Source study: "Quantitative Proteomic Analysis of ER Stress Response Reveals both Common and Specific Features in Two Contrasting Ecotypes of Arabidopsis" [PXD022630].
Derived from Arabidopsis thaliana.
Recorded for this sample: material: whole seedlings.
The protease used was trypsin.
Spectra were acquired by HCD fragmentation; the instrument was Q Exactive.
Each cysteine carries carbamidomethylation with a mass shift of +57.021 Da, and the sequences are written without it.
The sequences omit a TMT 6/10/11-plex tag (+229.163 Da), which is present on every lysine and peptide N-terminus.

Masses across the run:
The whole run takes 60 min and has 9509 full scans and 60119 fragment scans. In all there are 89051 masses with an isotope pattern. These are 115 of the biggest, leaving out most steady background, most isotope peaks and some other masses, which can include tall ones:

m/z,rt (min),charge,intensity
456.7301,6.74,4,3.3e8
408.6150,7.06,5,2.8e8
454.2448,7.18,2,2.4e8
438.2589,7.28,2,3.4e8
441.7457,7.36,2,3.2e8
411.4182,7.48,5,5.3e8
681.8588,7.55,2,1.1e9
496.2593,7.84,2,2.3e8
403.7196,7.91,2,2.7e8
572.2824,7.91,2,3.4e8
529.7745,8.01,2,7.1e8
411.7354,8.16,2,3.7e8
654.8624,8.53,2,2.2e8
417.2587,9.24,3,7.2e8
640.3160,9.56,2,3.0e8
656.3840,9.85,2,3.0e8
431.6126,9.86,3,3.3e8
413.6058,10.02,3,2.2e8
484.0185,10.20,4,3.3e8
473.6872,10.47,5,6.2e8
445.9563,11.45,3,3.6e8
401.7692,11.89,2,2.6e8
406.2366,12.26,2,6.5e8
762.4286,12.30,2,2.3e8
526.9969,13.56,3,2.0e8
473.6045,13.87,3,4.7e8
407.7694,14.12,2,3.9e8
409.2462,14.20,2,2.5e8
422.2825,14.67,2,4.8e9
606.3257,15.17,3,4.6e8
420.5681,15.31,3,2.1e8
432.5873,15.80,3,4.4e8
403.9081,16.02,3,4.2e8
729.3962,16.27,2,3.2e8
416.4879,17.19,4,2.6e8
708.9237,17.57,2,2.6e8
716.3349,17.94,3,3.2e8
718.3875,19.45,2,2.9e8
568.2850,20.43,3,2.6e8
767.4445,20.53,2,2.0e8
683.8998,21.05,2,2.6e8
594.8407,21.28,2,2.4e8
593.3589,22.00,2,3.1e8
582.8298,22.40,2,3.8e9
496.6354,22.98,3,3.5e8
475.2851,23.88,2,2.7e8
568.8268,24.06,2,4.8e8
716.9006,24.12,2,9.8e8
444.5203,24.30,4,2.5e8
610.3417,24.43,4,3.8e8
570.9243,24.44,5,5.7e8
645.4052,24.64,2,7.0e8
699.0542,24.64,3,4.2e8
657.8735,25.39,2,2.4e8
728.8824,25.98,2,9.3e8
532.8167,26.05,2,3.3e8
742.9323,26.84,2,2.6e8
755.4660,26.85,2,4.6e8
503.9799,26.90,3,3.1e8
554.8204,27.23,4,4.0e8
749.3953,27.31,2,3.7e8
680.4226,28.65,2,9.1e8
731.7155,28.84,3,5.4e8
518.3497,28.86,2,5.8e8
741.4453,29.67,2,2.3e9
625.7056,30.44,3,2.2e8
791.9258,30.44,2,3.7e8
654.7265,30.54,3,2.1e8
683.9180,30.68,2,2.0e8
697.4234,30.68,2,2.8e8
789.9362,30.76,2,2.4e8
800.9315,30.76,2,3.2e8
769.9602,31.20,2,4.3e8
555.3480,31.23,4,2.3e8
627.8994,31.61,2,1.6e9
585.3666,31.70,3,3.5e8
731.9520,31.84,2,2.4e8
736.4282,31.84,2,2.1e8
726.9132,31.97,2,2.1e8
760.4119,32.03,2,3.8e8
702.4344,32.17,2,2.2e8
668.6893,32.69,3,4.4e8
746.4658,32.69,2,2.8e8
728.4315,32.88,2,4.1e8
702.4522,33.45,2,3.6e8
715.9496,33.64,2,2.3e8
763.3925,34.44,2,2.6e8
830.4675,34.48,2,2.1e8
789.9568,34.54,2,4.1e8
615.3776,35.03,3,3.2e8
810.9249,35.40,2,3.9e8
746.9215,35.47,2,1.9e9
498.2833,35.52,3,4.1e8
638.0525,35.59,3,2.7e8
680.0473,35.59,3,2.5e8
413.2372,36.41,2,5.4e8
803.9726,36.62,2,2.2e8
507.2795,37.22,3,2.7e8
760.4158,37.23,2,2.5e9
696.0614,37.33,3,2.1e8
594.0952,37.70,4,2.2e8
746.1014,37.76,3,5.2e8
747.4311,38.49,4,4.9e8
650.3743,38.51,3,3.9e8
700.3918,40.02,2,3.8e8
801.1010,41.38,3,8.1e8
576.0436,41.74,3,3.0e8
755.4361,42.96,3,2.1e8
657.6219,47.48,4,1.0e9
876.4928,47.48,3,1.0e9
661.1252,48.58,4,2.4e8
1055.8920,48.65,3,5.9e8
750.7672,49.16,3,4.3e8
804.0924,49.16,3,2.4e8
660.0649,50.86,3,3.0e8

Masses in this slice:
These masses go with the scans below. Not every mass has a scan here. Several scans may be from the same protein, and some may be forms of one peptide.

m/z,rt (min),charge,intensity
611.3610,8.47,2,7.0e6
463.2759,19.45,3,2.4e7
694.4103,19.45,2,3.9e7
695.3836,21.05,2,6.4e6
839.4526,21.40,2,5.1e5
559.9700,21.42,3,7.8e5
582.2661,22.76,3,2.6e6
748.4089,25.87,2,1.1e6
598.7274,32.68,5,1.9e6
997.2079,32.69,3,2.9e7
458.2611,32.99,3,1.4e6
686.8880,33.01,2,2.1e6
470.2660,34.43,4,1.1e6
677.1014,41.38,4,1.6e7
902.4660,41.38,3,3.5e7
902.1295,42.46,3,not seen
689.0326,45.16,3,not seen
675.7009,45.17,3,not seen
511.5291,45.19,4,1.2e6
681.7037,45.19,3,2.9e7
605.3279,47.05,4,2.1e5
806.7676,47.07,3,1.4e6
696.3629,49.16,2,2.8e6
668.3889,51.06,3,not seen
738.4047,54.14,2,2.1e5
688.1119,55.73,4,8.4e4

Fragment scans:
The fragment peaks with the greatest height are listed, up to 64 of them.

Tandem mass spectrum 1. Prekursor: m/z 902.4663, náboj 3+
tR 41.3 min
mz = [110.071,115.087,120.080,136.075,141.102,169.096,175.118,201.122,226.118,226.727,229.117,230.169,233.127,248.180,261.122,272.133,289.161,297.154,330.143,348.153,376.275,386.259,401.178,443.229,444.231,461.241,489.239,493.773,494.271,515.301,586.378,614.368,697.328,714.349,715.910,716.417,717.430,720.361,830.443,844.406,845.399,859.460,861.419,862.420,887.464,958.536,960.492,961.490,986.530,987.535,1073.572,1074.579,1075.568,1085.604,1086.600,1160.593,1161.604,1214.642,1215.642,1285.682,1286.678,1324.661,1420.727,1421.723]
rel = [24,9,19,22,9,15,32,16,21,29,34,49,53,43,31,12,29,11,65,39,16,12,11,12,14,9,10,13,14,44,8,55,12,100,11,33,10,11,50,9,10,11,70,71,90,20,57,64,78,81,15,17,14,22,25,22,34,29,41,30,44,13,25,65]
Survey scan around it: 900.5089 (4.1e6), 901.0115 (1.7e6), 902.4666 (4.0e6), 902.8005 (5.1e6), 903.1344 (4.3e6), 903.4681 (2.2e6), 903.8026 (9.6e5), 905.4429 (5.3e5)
Putative IDs: {"GVEVTN(deam)GVVEAPYSIVFPQAENR": "fairly confident"}
From: Ornithine transcarbamylase, chloroplastic (OTC, O50039)
Fragment annotation:
120.080  Imm-F
136.075  Imm-Y
141.102  int. AP-CO
169.096  int. AP
175.118  y1
201.122  int. VT
226.118  int. PQ
229.117  int. VE
230.169  tag ion
233.127  int. PY-CO
261.122  int. PY
272.133  y2-NH3
289.161  y2
297.154  int. PQA
330.143  int. PYS-H2O
348.153  int. PYS
386.259  b2
401.178  y3-NH3
461.241  int. PYSI
489.239  y4
515.301  b3
586.378  a4
614.368  b4
697.328  y6-NH3
714.349  y6
830.443  b6
859.460  a7
861.419  y7
862.420  y7 M+1
887.464  b7
958.536  a8
960.492  y8
961.490  y8 M+1
986.530  b8
987.535  b8 M+1
1073.572  y9
1074.579  y9 M+1
1075.568  y9 M+2
1085.604  b9
1086.600  b9 M+1
1160.593  y10
1214.642  b10
1215.642  b10 M+1
1285.682  b11
1286.678  b11 M+1
1420.727  y12

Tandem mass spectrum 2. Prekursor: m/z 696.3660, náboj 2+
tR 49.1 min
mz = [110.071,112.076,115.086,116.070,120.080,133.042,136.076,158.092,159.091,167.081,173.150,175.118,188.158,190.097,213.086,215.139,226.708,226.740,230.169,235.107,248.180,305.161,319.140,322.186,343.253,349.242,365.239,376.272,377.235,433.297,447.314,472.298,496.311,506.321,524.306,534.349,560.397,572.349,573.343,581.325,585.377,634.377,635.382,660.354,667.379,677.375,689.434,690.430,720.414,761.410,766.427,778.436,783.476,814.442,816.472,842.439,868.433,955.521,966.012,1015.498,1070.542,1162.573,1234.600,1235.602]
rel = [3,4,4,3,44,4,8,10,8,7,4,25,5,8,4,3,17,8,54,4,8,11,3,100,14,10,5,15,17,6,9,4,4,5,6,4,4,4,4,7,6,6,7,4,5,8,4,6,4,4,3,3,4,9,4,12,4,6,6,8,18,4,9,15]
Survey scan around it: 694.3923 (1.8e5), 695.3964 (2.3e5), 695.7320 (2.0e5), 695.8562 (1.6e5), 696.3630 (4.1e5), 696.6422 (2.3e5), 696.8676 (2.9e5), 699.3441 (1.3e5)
Putative IDs: {"FFGNFLDFR": "confident"}
From: Hydrophobic seed protein domain-containing protein (C24_LOCUS18868, A0A5S9XUT2)
Fragment annotation:
120.080  Imm-F
158.092  y1-NH3
175.118  y1
230.169  tag ion
305.161  y2-NH3
319.140  int. FGN
322.186  y2
349.242  a1
377.235  b1
496.311  a2
524.306  b2
581.325  b3
814.442  a5
842.439  b5
868.433  y7
955.521  b6
1015.498  y8
1070.542  b7

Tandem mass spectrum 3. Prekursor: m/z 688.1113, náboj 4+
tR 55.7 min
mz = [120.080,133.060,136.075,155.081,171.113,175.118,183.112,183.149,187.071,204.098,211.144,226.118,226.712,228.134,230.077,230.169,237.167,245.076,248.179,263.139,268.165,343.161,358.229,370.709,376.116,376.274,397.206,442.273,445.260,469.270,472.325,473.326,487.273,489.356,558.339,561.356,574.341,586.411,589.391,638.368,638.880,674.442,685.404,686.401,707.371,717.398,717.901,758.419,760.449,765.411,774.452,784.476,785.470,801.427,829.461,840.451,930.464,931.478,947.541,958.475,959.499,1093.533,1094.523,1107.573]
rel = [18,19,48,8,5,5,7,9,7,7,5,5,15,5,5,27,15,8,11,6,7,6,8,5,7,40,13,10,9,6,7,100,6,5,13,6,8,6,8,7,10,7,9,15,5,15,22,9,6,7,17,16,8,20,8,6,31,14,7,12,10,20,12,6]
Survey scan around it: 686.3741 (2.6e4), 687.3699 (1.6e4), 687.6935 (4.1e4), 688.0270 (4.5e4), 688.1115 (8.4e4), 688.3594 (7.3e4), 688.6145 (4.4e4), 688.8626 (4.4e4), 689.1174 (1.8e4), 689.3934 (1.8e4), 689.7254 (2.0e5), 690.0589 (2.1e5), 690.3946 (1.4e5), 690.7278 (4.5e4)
Putative IDs: {"QSIQDEYPGLESVMEDLLPK": "confident"}
From: PUA domain-containing protein (AN1_LOCUS987, A0A654E944)
Fragment annotation:
136.075  Imm-Y
155.081  int. PG
171.113  int. GL
183.149  int. LP-CO
211.144  int. LP
230.169  tag ion
237.167  y2^2+
245.076  int. DE
268.165  int. PGL
358.229  b1
376.116  int. MED
376.274  y1
397.206  int. PGLE
445.260  b2
473.326  y2
558.339  b3
586.411  y3
686.401  b4
801.427  b5
930.464  b6
931.478  b6 M+1
1093.533  b7
1094.523  b7 M+1

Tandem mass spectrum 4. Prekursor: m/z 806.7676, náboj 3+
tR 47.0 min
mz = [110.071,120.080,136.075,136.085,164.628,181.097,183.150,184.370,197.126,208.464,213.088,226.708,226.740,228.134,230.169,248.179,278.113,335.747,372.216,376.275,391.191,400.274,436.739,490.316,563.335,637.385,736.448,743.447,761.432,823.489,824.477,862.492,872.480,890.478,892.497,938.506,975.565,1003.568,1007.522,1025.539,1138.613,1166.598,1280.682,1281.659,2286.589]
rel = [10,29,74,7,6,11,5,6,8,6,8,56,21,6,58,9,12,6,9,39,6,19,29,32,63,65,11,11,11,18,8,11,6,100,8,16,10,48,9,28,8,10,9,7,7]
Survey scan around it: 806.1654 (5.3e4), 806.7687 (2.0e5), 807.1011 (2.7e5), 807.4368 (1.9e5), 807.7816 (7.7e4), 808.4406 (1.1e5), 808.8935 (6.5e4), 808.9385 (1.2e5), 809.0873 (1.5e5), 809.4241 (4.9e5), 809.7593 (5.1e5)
Putative IDs: {"GIYPTEIYNLSDSVFNK": "confident"}
From: Protein MAK16 homolog (At1g23280, F4I4Q1)
Fragment annotation:
120.080  Imm-F
136.075  Imm-Y
228.134  int. NL
230.169  tag ion
278.113  int. YN
376.275  y1
391.191  int. IYN
400.274  b2
490.316  y2
563.335  b3
637.385  y3
736.448  y4
761.432  b5
823.489  y5
862.492  a6
872.480  b6-H2O
890.478  b6
938.506  y6
975.565  a7
1003.568  b7
1007.522  y7-H2O
1025.539  y7
1138.613  y8
1166.598  b8
1280.682  b9

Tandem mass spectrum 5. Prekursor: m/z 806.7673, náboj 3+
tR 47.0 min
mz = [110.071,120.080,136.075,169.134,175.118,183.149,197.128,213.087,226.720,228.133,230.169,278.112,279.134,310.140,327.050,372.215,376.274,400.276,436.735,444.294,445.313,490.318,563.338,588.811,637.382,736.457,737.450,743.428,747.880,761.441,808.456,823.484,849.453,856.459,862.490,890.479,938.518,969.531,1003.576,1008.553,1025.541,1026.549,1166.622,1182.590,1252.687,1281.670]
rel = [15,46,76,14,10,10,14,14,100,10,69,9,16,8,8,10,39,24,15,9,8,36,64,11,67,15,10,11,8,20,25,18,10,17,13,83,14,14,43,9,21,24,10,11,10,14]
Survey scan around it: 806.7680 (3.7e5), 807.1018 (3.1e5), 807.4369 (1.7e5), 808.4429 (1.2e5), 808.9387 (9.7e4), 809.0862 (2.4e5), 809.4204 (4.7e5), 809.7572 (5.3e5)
Same precursor as scan 4 and at about the same time. Shared peaks include scan 4's b8, y1, y2, y3, y4, y5, y6 and y7.
Putative IDs: {"GIYPTEIYNLSDSVFNK": "confident"}
From: Protein MAK16 homolog (At1g23280, F4I4Q1)
Fragment annotation:
120.080  Imm-F
136.075  Imm-Y
228.133  int. NL
230.169  tag ion
278.112  int. YN
376.274  y1
400.276  b2
490.318  y2
563.338  b3
637.382  y3
736.457  y4
737.450  y4 M+1
743.428  b5-H2O
761.441  b5
823.484  y5
862.490  a6
890.479  b6
938.518  y6
1003.576  b7
1025.541  y7
1026.549  y7 M+1
1166.622  b8
1252.687  y9

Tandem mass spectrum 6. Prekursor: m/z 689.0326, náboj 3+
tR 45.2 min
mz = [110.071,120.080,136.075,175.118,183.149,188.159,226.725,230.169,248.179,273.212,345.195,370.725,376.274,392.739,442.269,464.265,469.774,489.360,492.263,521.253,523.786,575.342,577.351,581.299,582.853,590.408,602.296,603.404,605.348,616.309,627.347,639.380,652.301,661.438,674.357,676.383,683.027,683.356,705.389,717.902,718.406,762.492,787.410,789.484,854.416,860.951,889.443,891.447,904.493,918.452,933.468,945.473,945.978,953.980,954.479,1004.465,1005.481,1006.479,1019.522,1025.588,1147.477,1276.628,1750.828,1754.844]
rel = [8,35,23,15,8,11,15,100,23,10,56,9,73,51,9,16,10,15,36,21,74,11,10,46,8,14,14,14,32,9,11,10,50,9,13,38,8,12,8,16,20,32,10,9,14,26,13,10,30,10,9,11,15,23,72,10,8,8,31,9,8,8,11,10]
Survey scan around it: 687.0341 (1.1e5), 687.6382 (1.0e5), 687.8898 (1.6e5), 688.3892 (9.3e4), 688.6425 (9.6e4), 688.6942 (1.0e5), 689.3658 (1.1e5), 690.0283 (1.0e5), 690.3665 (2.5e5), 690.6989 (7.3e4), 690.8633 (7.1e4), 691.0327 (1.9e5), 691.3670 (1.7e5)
Putative IDs: {"DFLAIDDFDTATIK + a sodium ion in place of a proton (+21.982 Da) (site open)": "fairly confident"}
From: Ornithine transcarbamylase, chloroplastic (OTC, O50039)
Fragment annotation:
120.080  Imm-F
230.169  tag ion
345.195  b1
376.274  y1
464.265  a2
489.360  y2
492.263  b2
523.786  y7^2+
577.351  a3
581.299  y8^2+
590.408  y3
605.348  b3
661.438  y4
676.383  b4
683.027  prec-H2O^3+
683.356  prec-NH3^3+
762.492  y5
787.410  y12^2+
860.951  y13^2+
904.493  b6
1019.522  b7
1276.628  y9

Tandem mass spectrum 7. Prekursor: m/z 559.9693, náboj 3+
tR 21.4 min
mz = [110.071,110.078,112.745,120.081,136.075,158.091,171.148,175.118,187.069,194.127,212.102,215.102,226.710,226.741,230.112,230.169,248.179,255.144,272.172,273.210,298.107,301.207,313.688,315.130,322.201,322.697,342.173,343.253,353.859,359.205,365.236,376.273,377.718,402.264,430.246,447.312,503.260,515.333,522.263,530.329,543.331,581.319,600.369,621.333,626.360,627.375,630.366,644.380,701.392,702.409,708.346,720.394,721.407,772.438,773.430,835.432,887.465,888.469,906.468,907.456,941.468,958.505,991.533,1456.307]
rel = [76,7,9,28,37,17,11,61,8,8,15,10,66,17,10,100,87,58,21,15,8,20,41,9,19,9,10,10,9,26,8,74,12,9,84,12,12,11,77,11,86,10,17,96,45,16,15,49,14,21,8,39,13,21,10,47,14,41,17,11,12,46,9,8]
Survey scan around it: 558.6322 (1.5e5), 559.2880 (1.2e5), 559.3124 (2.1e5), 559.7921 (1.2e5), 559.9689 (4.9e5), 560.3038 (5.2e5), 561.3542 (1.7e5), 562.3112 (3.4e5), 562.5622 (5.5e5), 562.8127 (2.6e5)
Putative IDs: {"AELTQADVVYSPR": "confident"}
From: hypothetical protein (At3g55960, A0A654FG71)
Fragment annotation:
136.075  Imm-Y
158.091  y1-NH3
175.118  y1
187.069  int. AD
212.102  int. TQ-H2O
215.102  int. DV
230.112  int. TQ
230.169  tag ion
255.144  y2-NH3
272.172  y2
273.210  a1
301.207  b1
315.130  int. QAD
342.173  y3-NH3
359.205  y3
430.246  b2
515.333  a3
522.263  y4
543.331  b3
621.333  y5
626.360  b4-H2O
644.380  b4
720.394  y6
721.407  y6 M+1
772.438  b5
773.430  b5 M+1
835.432  y7
888.469  y8-H2O
906.468  y8
941.468  b7-NH3
958.505  b7

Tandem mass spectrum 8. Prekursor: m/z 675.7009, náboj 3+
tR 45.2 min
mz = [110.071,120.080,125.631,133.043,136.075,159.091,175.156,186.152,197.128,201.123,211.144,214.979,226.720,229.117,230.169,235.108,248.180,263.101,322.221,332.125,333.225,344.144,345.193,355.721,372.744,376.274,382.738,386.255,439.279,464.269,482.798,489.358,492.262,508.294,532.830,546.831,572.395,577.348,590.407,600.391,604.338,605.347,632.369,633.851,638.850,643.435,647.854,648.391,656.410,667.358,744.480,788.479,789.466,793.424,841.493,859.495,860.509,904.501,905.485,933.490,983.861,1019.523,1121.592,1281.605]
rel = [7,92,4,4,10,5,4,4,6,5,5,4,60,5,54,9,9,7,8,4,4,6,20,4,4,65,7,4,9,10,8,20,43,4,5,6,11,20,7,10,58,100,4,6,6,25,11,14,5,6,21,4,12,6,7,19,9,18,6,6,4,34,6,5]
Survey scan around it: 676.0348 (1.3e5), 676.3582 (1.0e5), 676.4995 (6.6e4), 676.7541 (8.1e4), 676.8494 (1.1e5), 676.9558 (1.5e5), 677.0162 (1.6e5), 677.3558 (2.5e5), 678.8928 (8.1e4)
Against scan 6, the neutral mass is about 40.00 Da lighter. Shared peaks include that scan's b1, b2, b3, b6, b7, y1 and y2.
Putative IDs: {"DFLAIDDFDTAT(-h2o)IK": "leaning", "DFLAIDDFDT(-h2o)ATIK": "doubtful"}
Localization is not certain.
From: Ornithine transcarbamylase, chloroplastic (OTC, O50039)
Fragment annotation for the leading candidate:
120.080  Imm-F
197.128  int. T(-h2o)I
201.123  int. ID-CO
229.117  int. ID
230.169  tag ion
235.108  int. DF-CO
263.101  int. DF
322.221  y4^2+
344.144  int. IDD
345.193  b1
372.744  y5^2+
376.274  y1
464.269  a2
489.358  y2
492.262  b2
572.395  y3
577.348  a3
605.347  b3
643.435  y4
744.480  y5
789.466  b5
841.493  y6-H2O
859.495  y6
860.509  y6 M+1
904.501  b6
1019.523  b7
1121.592  y8
1281.605  b9

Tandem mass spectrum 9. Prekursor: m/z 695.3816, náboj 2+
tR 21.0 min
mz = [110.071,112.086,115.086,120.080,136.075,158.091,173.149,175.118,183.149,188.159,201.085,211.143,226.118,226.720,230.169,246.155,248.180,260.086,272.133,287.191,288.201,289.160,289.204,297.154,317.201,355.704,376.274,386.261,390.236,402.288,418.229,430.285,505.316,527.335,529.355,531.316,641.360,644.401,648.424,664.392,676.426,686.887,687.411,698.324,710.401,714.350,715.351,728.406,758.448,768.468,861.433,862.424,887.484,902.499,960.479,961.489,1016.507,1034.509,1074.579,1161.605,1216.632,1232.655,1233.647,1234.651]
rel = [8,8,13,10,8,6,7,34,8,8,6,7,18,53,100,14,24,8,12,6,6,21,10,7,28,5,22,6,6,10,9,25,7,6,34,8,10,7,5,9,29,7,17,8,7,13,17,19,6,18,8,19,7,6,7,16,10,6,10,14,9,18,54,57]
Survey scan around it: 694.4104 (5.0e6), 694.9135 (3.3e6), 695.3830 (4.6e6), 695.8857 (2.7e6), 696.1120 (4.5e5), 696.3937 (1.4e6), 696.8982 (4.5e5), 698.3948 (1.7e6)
Compared with scan 1, the neutral mass is about 1315.63 Da lighter. Shared peaks include that scan's y1, y2, y6 and y8.
Putative IDs: {"SIVFPQAENR": "confident"}
From: Ornithine transcarbamylase, chloroplastic (OTC, O50039)
Fragment annotation:
112.086  Imm-R-NH3
120.080  Imm-F
158.091  y1-NH3
175.118  y1
230.169  tag ion
272.133  y2-NH3
289.160  y2
289.204  a1
297.154  int. PQA
317.201  b1
402.288  a2
430.285  b2
529.355  b3
648.424  a4
676.426  b4
714.350  y6
960.479  y8

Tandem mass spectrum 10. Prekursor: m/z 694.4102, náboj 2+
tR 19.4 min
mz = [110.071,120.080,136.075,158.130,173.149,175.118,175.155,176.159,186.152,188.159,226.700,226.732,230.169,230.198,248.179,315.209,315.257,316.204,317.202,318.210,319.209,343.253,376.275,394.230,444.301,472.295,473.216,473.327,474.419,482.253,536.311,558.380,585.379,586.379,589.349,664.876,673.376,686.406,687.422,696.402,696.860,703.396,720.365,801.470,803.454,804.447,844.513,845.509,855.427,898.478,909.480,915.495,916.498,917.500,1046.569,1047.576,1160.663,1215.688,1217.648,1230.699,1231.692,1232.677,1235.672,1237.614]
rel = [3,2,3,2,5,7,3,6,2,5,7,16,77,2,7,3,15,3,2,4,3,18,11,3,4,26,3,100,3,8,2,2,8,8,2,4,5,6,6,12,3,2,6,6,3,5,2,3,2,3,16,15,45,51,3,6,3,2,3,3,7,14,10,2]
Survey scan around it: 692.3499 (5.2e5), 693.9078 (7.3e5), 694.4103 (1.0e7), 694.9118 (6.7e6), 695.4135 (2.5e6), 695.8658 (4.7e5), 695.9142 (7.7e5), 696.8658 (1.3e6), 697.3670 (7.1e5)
Putative IDs: {"IEITNDPK": "confident"}
From: Ornithine transcarbamylase, chloroplastic (OTC, O50039)
Fragment annotation:
230.169  tag ion
315.257  a1
343.253  b1
376.275  y1
444.301  a2
472.295  b2
473.327  y2
585.379  b3
915.495  b6

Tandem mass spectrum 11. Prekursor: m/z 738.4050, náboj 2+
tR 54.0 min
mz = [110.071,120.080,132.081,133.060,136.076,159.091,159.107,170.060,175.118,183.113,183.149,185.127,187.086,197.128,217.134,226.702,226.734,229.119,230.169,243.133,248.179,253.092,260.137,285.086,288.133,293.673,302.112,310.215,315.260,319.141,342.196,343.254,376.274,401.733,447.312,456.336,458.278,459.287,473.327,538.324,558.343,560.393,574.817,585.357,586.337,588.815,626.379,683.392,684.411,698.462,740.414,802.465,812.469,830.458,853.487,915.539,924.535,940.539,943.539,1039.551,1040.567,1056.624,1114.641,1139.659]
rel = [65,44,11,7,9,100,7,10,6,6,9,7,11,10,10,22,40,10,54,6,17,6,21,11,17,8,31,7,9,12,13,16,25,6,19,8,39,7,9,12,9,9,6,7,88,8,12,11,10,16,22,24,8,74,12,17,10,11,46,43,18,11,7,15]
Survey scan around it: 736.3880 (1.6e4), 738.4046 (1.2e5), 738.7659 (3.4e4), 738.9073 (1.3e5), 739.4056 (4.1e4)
Putative IDs: {"LDQPFLLTWN": "confident"}
From: Uncharacterized protein (AN1_LOCUS27028, A0A654GF97)
Fragment annotation:
120.080  Imm-F
133.060  y1
159.091  Imm-W
230.169  tag ion
260.137  int. TW-CO
288.133  int. TW
302.112  y2-NH3
315.260  a1
319.141  y2
343.254  b1
458.278  b2
459.287  b2 M+1
558.343  a3
586.337  b3
683.392  b4
802.465  a5
830.458  b5
915.539  a6
943.539  b6
1056.624  b7
1139.659  b8-H2O

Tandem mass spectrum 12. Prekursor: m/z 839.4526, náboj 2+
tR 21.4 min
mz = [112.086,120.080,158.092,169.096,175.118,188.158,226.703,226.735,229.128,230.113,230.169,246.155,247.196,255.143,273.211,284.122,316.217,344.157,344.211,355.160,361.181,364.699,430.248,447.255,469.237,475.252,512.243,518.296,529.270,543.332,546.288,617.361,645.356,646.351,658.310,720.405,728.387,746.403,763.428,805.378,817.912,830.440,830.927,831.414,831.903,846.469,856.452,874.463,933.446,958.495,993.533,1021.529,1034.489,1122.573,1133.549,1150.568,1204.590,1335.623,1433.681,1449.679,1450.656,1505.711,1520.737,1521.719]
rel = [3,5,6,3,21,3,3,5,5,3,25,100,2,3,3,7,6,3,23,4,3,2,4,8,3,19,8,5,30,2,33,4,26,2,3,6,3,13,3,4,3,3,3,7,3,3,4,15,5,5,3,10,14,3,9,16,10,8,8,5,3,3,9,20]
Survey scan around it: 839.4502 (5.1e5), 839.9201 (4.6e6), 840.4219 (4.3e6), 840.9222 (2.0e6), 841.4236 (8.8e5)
The same neutral mass as scan 7, in a different charge state and at about the same time. Recurring here: scan 7's b2, b3, b7, y1 and y6.
Putative IDs: {"AELTQADVVYSPR": "fairly confident"}
From: hypothetical protein (At3g55960, A0A654FG71)
Fragment annotation:
112.086  Imm-R-NH3
158.092  y1-NH3
175.118  y1
230.169  tag ion
255.143  y2-NH3
273.211  a1
430.248  b2
543.332  b3
720.405  y6
830.440  prec-H2O^2+
830.927  prec-NH3^2+
958.495  b7

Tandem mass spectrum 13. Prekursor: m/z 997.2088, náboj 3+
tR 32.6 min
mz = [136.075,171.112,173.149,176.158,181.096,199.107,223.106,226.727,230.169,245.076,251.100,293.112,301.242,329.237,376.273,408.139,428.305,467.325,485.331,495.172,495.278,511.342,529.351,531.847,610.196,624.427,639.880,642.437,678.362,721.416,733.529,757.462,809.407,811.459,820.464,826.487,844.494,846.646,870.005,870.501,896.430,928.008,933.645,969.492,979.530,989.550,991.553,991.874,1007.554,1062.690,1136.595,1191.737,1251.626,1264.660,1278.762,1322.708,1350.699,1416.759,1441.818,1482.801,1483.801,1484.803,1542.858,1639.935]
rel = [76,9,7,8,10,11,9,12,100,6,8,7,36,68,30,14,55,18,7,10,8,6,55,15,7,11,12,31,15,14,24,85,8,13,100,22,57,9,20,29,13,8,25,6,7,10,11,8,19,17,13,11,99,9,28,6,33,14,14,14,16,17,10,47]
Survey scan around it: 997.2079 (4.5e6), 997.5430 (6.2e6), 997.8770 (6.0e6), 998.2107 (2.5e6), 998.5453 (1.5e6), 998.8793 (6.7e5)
Putative IDs: {"VVTIDSYEDVPTYSEESLKK": "confident"}
From: Cysteine proteinase RD21A (RD21A, P43297)
Fragment annotation:
136.075  Imm-Y
171.112  int. PT-CO
181.096  int. PT-H2O
199.107  int. PT
223.106  int. SY-CO
230.169  tag ion
245.076  int. ED
251.100  int. SY
293.112  int. YE
301.242  a1
329.237  b1
376.273  y1
408.139  int. YED
428.305  b2
467.325  y4^2+
495.172  int. DSYE
511.342  b3-H2O
529.351  b3
531.847  y5^2+
624.427  b4-H2O
639.880  y7^2+
642.437  b4
721.416  y8^2+
733.529  y2
757.462  b5
811.459  y10-H2O^2+
820.464  y10^2+
826.487  b6-H2O
844.494  b6
870.005  y11^2+
870.501  y11^2+ M+1
933.645  y4
989.550  b7-H2O
1007.554  b7
1062.690  y5
1136.595  b8
1191.737  y6
1251.626  b9
1278.762  y7
1322.708  a10
1350.699  b10
1441.818  y8
1542.858  y9
1639.935  y10

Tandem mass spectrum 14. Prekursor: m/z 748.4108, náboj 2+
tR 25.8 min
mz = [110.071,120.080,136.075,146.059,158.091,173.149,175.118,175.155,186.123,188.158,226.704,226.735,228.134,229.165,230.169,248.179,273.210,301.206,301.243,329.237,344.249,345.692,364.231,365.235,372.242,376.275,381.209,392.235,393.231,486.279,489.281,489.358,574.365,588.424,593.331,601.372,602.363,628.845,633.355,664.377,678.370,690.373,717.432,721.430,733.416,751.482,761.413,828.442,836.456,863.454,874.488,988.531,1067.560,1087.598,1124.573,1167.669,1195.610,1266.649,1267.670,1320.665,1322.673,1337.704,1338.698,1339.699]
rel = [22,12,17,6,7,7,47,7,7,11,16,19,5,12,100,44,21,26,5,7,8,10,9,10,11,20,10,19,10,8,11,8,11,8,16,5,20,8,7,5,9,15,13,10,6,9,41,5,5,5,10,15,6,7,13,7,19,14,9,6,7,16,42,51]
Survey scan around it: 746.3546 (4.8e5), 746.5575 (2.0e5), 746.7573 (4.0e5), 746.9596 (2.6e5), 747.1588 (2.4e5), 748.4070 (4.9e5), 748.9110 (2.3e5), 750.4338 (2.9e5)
Putative IDs: {"AAGGFGAINVYAR": "confident"}
From: Uncharacterized protein (AN1_LOCUS27028, A0A654GF97)
Fragment annotation:
120.080  Imm-F
136.075  Imm-Y
158.091  y1-NH3
175.118  y1
230.169  tag ion
273.210  a1
301.206  b1
344.249  a2
372.242  b2
486.279  b4
633.355  b5
690.373  b6
733.416  a7
761.413  b7
863.454  y8
874.488  b8
988.531  b9
1067.560  y10
1087.598  b10
1124.573  y11
1195.610  y12

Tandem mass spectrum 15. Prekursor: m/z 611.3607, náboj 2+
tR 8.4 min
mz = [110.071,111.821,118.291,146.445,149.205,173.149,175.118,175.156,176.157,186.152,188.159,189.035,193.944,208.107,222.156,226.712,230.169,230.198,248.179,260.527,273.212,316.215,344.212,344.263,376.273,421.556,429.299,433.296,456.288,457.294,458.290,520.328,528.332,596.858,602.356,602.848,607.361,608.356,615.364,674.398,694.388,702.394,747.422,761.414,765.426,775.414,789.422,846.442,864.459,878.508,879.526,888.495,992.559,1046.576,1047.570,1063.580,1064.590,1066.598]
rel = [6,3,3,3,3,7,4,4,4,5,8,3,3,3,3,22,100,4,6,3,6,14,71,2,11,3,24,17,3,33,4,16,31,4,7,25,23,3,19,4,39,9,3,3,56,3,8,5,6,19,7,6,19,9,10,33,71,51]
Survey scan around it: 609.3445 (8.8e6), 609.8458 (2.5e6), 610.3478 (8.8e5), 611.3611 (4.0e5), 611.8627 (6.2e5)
Putative IDs: {"NIASSSGK": "confident"}
From: Cysteine proteinase RD21A (RD21A, P43297)
Fragment annotation:
230.169  tag ion
316.215  a1
344.212  b1
376.273  y1
429.299  a2
433.296  y2
457.294  b2
458.290  b2 M+1
520.328  y3
528.332  b3
602.356  prec-H2O^2+
602.848  prec-NH3^2+
607.361  y4
608.356  y4 M+1
615.364  b4
674.398  a5
694.388  y5
702.394  b5
747.422  y6-H2O
765.426  y6
789.422  b6
846.442  b7
878.508  y7

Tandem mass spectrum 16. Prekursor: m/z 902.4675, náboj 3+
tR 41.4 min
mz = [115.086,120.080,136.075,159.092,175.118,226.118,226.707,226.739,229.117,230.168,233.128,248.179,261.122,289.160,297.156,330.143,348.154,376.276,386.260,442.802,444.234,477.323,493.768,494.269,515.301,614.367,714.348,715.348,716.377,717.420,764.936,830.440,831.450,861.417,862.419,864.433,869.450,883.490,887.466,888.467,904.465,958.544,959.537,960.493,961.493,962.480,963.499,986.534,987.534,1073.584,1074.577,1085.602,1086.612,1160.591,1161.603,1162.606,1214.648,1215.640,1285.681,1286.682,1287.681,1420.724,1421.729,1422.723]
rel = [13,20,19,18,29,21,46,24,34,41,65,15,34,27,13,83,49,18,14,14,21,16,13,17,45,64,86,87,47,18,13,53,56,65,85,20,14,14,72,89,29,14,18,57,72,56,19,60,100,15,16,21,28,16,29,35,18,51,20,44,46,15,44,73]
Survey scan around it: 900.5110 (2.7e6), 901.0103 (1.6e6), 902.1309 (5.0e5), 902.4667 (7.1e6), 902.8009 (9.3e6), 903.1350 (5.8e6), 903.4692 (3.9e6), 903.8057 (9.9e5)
The same precursor as scan 1 and at about the same time. Recurring here: scan 1's y1, y2, y6, y7, y8, y9, y10 and y12.
Putative IDs: {"GVEVTN(deam)GVVEAPYSIVFPQAENR": "fairly confident"}
From: Ornithine transcarbamylase, chloroplastic (OTC, O50039)
Fragment annotation:
120.080  Imm-F
136.075  Imm-Y
175.118  y1
230.168  tag ion
289.160  y2
297.156  int. PQA
330.143  int. PYS-H2O
348.154  int. PYS
386.260  b2
515.301  b3
614.367  b4
714.348  y6
830.440  b6
831.450  b6 M+1
861.417  y7
869.450  b7-H2O
887.466  b7
958.544  a8
960.493  y8
986.534  b8
1073.584  y9
1074.577  y9 M+1
1085.602  b9
1086.612  b9 M+1
1160.591  y10
1214.648  b10
1285.681  b11
1420.724  y12

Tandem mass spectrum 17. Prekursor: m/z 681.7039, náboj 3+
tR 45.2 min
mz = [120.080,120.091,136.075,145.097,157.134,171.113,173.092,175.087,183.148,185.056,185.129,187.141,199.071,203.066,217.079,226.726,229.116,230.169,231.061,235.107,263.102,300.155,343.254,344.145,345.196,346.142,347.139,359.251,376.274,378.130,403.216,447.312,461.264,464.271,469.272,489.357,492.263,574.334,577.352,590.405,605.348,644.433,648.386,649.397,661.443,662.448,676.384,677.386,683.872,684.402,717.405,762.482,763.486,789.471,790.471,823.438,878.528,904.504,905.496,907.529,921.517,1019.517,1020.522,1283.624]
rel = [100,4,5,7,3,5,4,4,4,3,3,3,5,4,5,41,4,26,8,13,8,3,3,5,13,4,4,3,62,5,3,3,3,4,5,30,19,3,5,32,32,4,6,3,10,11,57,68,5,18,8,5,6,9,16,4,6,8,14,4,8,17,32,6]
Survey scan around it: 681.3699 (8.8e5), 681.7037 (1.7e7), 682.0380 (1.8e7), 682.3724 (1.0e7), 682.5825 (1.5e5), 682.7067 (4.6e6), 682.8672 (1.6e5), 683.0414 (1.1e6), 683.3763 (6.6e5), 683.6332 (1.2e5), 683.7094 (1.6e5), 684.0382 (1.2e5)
Compared with scan 6, this peptide measures about 21.99 Da lighter. The peaks in common include that scan's b4, b6, b7, y1, y2, y3, y4 and y5.
Putative IDs: {"DFLAIDDFDTATIK": "confident"}
From: Ornithine transcarbamylase, chloroplastic (OTC, O50039)
Fragment annotation:
120.080  Imm-F
145.097  int. TA-CO
157.134  int. LA-CO
173.092  int. TA
185.129  int. LA
199.071  int. DT-H2O
203.066  int. DD-CO
217.079  int. DT
229.116  int. ID
230.169  tag ion
231.061  int. DD
235.107  int. DF-CO
263.102  int. DF
300.155  int. AID
344.145  int. IDD
345.196  b1
359.251  y1-NH3
376.274  y1
378.130  int. DDF
464.271  a2
489.357  y2
492.263  b2
577.352  a3
590.405  y3
605.348  b3
648.386  a4
649.397  a4 M+1
661.443  y4
676.384  b4
762.482  y5
789.471  b5
904.504  b6
1019.517  b7

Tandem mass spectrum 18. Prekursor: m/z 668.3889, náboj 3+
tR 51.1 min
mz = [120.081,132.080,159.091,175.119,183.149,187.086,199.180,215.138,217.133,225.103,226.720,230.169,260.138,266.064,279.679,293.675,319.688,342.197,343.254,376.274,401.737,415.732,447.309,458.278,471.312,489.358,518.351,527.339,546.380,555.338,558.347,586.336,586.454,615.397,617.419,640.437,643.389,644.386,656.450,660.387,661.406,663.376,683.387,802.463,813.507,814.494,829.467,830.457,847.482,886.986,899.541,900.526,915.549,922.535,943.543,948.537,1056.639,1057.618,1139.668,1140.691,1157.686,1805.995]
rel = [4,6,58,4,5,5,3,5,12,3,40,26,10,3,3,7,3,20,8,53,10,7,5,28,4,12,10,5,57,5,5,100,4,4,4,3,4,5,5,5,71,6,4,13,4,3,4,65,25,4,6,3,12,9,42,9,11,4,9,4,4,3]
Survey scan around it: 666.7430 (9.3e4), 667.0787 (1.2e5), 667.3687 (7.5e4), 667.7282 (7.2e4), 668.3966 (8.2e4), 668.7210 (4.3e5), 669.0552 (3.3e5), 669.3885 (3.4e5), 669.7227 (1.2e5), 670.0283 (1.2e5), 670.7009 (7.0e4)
Against scan 11, the neutral mass is about 527.35 Da heavier. Recurring here: that scan's b1, b2, b3, b4, b5, b6 and b7.
Putative IDs: {"LDQPFLLTWNGIK": "fairly confident"}
From: Uncharacterized protein (AN1_LOCUS27028, A0A654GF97)
Fragment annotation:
120.081  Imm-F
159.091  Imm-W
215.138  int. LT
230.169  tag ion
343.254  b1
376.274  y1
458.278  b2
489.358  y2
546.380  y3
558.347  a3
586.336  b3
643.389  y4-NH3
683.387  b4
802.463  a5
829.467  y5-NH3
830.457  b5
915.549  a6
943.543  b6
1056.639  b7
1139.668  b8-H2O
1157.686  b8

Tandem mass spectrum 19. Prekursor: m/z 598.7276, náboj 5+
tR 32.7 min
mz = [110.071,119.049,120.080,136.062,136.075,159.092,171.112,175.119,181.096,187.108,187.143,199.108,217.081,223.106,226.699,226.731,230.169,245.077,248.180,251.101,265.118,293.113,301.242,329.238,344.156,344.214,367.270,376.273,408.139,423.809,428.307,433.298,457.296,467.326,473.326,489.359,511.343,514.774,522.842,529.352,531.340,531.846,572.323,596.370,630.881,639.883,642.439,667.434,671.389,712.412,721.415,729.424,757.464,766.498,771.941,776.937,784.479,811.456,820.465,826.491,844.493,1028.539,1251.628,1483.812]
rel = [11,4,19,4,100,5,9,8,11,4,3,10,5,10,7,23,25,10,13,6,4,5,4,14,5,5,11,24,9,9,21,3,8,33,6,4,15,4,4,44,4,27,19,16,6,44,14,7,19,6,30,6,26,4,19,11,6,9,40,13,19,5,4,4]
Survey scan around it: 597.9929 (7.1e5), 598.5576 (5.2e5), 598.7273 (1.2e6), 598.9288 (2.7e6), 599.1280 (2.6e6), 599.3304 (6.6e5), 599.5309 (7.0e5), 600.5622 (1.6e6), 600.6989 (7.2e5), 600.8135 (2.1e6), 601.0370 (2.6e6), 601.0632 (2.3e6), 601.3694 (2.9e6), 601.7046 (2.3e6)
The same neutral mass as scan 13, at another charge and at about the same time. The peaks in common include scan 13's b6, b9, y1, y4^2+, y5^2+, y7^2+, y8^2+ and y10^2+.
Putative IDs: {"VVTIDSYEDVPTYSEESLKK": "confident"}
From: Cysteine proteinase RD21A (RD21A, P43297)
Fragment annotation:
136.075  Imm-Y
171.112  int. PT-CO
181.096  int. PT-H2O
199.108  int. PT
217.081  int. SE
223.106  int. SY-CO
230.169  tag ion
245.077  int. ED
251.101  int. SY
265.118  int. TY
293.113  int. YE
301.242  a1
329.238  b1
367.270  y2^2+
376.273  y1
408.139  int. YED
423.809  y3^2+
428.307  b2
467.326  y4^2+
511.343  b3-H2O
522.842  y5-H2O^2+
529.352  b3
531.846  y5^2+
596.370  y6^2+
630.881  y7-H2O^2+
639.883  y7^2+
642.439  b4
712.412  y8-H2O^2+
721.415  y8^2+
757.464  b5
771.941  y9^2+
811.456  y10-H2O^2+
820.465  y10^2+
826.491  b6-H2O
844.493  b6
1251.628  b9

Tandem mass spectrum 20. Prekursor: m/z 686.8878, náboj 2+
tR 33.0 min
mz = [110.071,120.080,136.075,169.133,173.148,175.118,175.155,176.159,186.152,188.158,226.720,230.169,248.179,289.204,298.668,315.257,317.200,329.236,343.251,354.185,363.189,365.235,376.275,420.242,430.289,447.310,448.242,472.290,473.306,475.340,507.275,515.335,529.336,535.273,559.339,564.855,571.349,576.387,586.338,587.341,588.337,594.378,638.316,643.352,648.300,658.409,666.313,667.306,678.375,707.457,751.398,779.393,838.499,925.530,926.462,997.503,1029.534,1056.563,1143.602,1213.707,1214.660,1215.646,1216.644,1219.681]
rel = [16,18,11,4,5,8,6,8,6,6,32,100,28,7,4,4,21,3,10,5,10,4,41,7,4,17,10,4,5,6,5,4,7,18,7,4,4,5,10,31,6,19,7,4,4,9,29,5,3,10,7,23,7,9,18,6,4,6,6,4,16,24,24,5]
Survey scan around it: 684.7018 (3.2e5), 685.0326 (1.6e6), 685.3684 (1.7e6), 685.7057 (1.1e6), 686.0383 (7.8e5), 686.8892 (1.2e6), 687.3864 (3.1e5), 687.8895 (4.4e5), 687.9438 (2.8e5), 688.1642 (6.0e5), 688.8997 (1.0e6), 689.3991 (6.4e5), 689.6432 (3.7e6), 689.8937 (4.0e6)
Putative IDs: {"SMSMIFAK": "confident"}
From: Ornithine transcarbamylase, chloroplastic (OTC, O50039)
Fragment annotation:
120.080  Imm-F
230.169  tag ion
289.204  a1
317.200  b1
376.275  y1
420.242  a2
430.289  y2-NH3
447.310  y2
448.242  b2
507.275  a3
535.273  b3
594.378  y3
638.316  a4
648.300  b4-H2O
666.313  b4
667.306  b4 M+1
678.375  prec-NH3^2+
707.457  y4
751.398  a5
779.393  b5
838.499  y5
925.530  y6
926.462  b6
997.503  b7
1056.563  y7

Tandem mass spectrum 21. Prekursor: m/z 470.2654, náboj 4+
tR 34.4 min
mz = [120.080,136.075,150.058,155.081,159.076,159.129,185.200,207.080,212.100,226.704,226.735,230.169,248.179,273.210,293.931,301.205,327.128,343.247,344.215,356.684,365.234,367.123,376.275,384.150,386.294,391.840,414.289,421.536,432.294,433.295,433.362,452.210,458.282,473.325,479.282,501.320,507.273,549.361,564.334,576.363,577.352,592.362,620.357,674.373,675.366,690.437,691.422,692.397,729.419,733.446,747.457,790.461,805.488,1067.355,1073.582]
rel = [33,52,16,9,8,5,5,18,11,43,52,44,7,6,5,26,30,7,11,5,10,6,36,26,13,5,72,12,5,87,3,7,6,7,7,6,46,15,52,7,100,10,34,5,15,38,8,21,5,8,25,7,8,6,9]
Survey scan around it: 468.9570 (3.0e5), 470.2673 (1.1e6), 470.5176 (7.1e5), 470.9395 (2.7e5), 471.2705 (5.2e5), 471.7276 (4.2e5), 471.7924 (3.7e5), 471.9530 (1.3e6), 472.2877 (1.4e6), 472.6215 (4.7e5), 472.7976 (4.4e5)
Putative IDs: {"ALYLGPNDIQMGK": "confident"}
From: Ornithine transcarbamylase, chloroplastic (OTC, O50039)
Fragment annotation:
136.075  Imm-Y
155.081  int. GP
212.100  int. PN
230.169  tag ion
273.210  a1
301.205  b1
327.128  int. PND
376.275  y1
384.150  int. GPND
386.294  a2
414.289  b2
433.295  y2
549.361  a3
564.334  y3
577.352  b3
674.373  y4-H2O
675.366  y4-NH3
690.437  b4
692.397  y4
747.457  b5
805.488  y5
1073.582  b8

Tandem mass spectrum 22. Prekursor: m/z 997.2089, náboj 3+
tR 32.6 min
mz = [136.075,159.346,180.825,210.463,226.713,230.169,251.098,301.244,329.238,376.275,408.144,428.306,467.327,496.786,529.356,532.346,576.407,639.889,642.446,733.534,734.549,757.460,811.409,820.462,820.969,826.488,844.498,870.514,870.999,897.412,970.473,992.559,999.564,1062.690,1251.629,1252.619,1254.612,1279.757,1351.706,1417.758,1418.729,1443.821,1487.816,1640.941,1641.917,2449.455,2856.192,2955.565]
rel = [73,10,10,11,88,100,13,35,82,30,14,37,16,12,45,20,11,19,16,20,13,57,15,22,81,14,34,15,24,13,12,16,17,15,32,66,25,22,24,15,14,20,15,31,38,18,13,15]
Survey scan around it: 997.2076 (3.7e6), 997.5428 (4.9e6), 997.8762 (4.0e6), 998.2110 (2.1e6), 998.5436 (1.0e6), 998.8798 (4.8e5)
The same precursor as scan 13 and at about the same time. Recurring here: scan 13's b6, b9, y1, y2, y4^2+, y5, y7^2+ and y10^2+.
Putative IDs: {"VVTIDSYEDVPTYSEESLKK": "confident"}
From: Cysteine proteinase RD21A (RD21A, P43297)
Fragment annotation:
136.075  Imm-Y
230.169  tag ion
251.098  int. SY
301.244  a1
329.238  b1
376.275  y1
408.144  int. YED
428.306  b2
467.327  y4^2+
529.356  b3
639.889  y7^2+
642.446  b4
733.534  y2
734.549  y2 M+1
757.460  b5
820.462  y10^2+
826.488  b6-H2O
844.498  b6
1062.690  y5
1251.629  b9

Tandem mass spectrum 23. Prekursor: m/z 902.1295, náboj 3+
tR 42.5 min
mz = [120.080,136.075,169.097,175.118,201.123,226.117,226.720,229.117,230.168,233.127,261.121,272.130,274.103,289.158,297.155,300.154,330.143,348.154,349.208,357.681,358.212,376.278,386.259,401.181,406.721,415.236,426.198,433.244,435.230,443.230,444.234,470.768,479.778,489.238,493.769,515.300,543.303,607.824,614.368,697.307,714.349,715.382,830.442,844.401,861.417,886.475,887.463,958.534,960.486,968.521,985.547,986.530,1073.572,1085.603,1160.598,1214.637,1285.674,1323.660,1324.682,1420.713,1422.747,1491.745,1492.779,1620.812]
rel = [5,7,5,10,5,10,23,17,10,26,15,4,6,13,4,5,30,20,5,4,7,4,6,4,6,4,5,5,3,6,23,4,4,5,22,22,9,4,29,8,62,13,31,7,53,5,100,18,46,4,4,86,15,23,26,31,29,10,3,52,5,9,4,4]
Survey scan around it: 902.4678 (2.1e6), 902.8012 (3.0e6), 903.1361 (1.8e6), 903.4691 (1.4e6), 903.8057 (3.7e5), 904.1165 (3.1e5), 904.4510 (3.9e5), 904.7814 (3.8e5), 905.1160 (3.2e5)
Compared with scan 1, this peptide measures about 1.01 Da lighter. The peaks in common include scan 1's y2, y4, y6, y7, y8, y9, y10 and y12.
Putative IDs: {"GVEVTNGVVEAPYSIVFPQAENR": "fairly confident"}
From: Ornithine transcarbamylase, chloroplastic (OTC, O50039)
Fragment annotation:
120.080  Imm-F
136.075  Imm-Y
169.097  int. AP
175.118  y1
201.123  int. VT
226.117  int. PQ
229.117  int. VE
230.168  tag ion
233.127  int. PY-CO
261.121  int. PY
272.130  y2-NH3
289.158  y2
297.155  int. PQA
300.154  int. VEA
330.143  int. PYS-H2O
348.154  int. PYS
357.681  y6^2+
386.259  b2
426.198  int. PQAE
489.238  y4
515.300  b3
614.368  b4
714.349  y6
861.417  y7
886.475  b7
960.486  y8
968.521  b8-NH3
985.547  b8
1073.572  y9
1160.598  y10
1323.660  y11
1324.682  y11 M+1
1420.713  y12
1491.745  y13

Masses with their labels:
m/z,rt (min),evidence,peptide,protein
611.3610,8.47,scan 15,NIASSSGK,RD21A
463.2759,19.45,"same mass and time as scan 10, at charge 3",IEITNDPK,OTC
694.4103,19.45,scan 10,IEITNDPK,OTC
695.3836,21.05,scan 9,SIVFPQAENR,OTC
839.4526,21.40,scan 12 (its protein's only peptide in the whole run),AELTQADVVYSPR,hypothetical protein (A0A654FG71) (rests on one peptide)
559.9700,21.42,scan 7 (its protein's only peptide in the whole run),AELTQADVVYSPR,hypothetical protein (A0A654FG71) (rests on one peptide)
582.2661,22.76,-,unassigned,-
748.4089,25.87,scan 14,AAGGFGAINVYAR,Uncharacterized protein (A0A654GF97)
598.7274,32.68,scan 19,VVTIDSYEDVPTYSEESLKK,RD21A
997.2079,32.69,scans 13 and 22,VVTIDSYEDVPTYSEESLKK,RD21A
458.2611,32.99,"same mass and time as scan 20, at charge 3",SMSMIFAK,OTC
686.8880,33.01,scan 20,SMSMIFAK,OTC
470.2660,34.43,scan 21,ALYLGPNDIQMGK,OTC
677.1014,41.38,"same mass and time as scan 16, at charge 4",GVEVTN(deam)GVVEAPYSIVFPQAENR,OTC
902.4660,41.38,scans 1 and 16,GVEVTN(deam)GVVEAPYSIVFPQAENR,OTC
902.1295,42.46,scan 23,GVEVTNGVVEAPYSIVFPQAENR,OTC
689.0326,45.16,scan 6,"DFLAIDDFDTATIK plus a sodium ion in place of a proton (+21.982 Da), site not determined",OTC
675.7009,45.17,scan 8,DFLAIDDFDTAT(-h2o)IK (site uncertain),OTC
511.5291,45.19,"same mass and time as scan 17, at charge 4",DFLAIDDFDTATIK,OTC
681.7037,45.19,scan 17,DFLAIDDFDTATIK,OTC
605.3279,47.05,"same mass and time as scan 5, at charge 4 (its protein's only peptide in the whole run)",GIYPTEIYNLSDSVFNK,Protein MAK16 homolog (F4I4Q1) (rests on one peptide)
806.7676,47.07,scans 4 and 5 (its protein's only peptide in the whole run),GIYPTEIYNLSDSVFNK,Protein MAK16 homolog (F4I4Q1) (rests on one peptide)
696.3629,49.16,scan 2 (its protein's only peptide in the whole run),FFGNFLDFR,Hydrophobic seed protein domain-containing protein (A0A5S9XUT2) (rests on one peptide)
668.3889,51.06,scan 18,LDQPFLLTWNGIK,Uncharacterized protein (A0A654GF97)
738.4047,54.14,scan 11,LDQPFLLTWN,Uncharacterized protein (A0A654GF97)
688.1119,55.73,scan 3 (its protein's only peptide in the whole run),QSIQDEYPGLESVMEDLLPK,PUA domain-containing protein (A0A654E944) (rests on one peptide)

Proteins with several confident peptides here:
- Scans 1, 6, 8, 9, 10, 16, 17, 20, 21 and 23: 6 peptides of Ornithine transcarbamylase, chloroplastic (OTC, O50039). These scans cover residues 74-87, 114-121, 141-153, 274-281 and 339-361 of its 375 residues.
- Scans 11, 14 and 18: 3 peptides of Uncharacterized protein (AN1_LOCUS27028, A0A654GF97). These scans cover residues 85-97 and 144-156 of its 546 residues.
- Scans 13, 15, 19 and 22: 2 peptides of Cysteine proteinase RD21A (RD21A, P43297). These scans cover residues 242-261 and 334-341 of its 462 residues.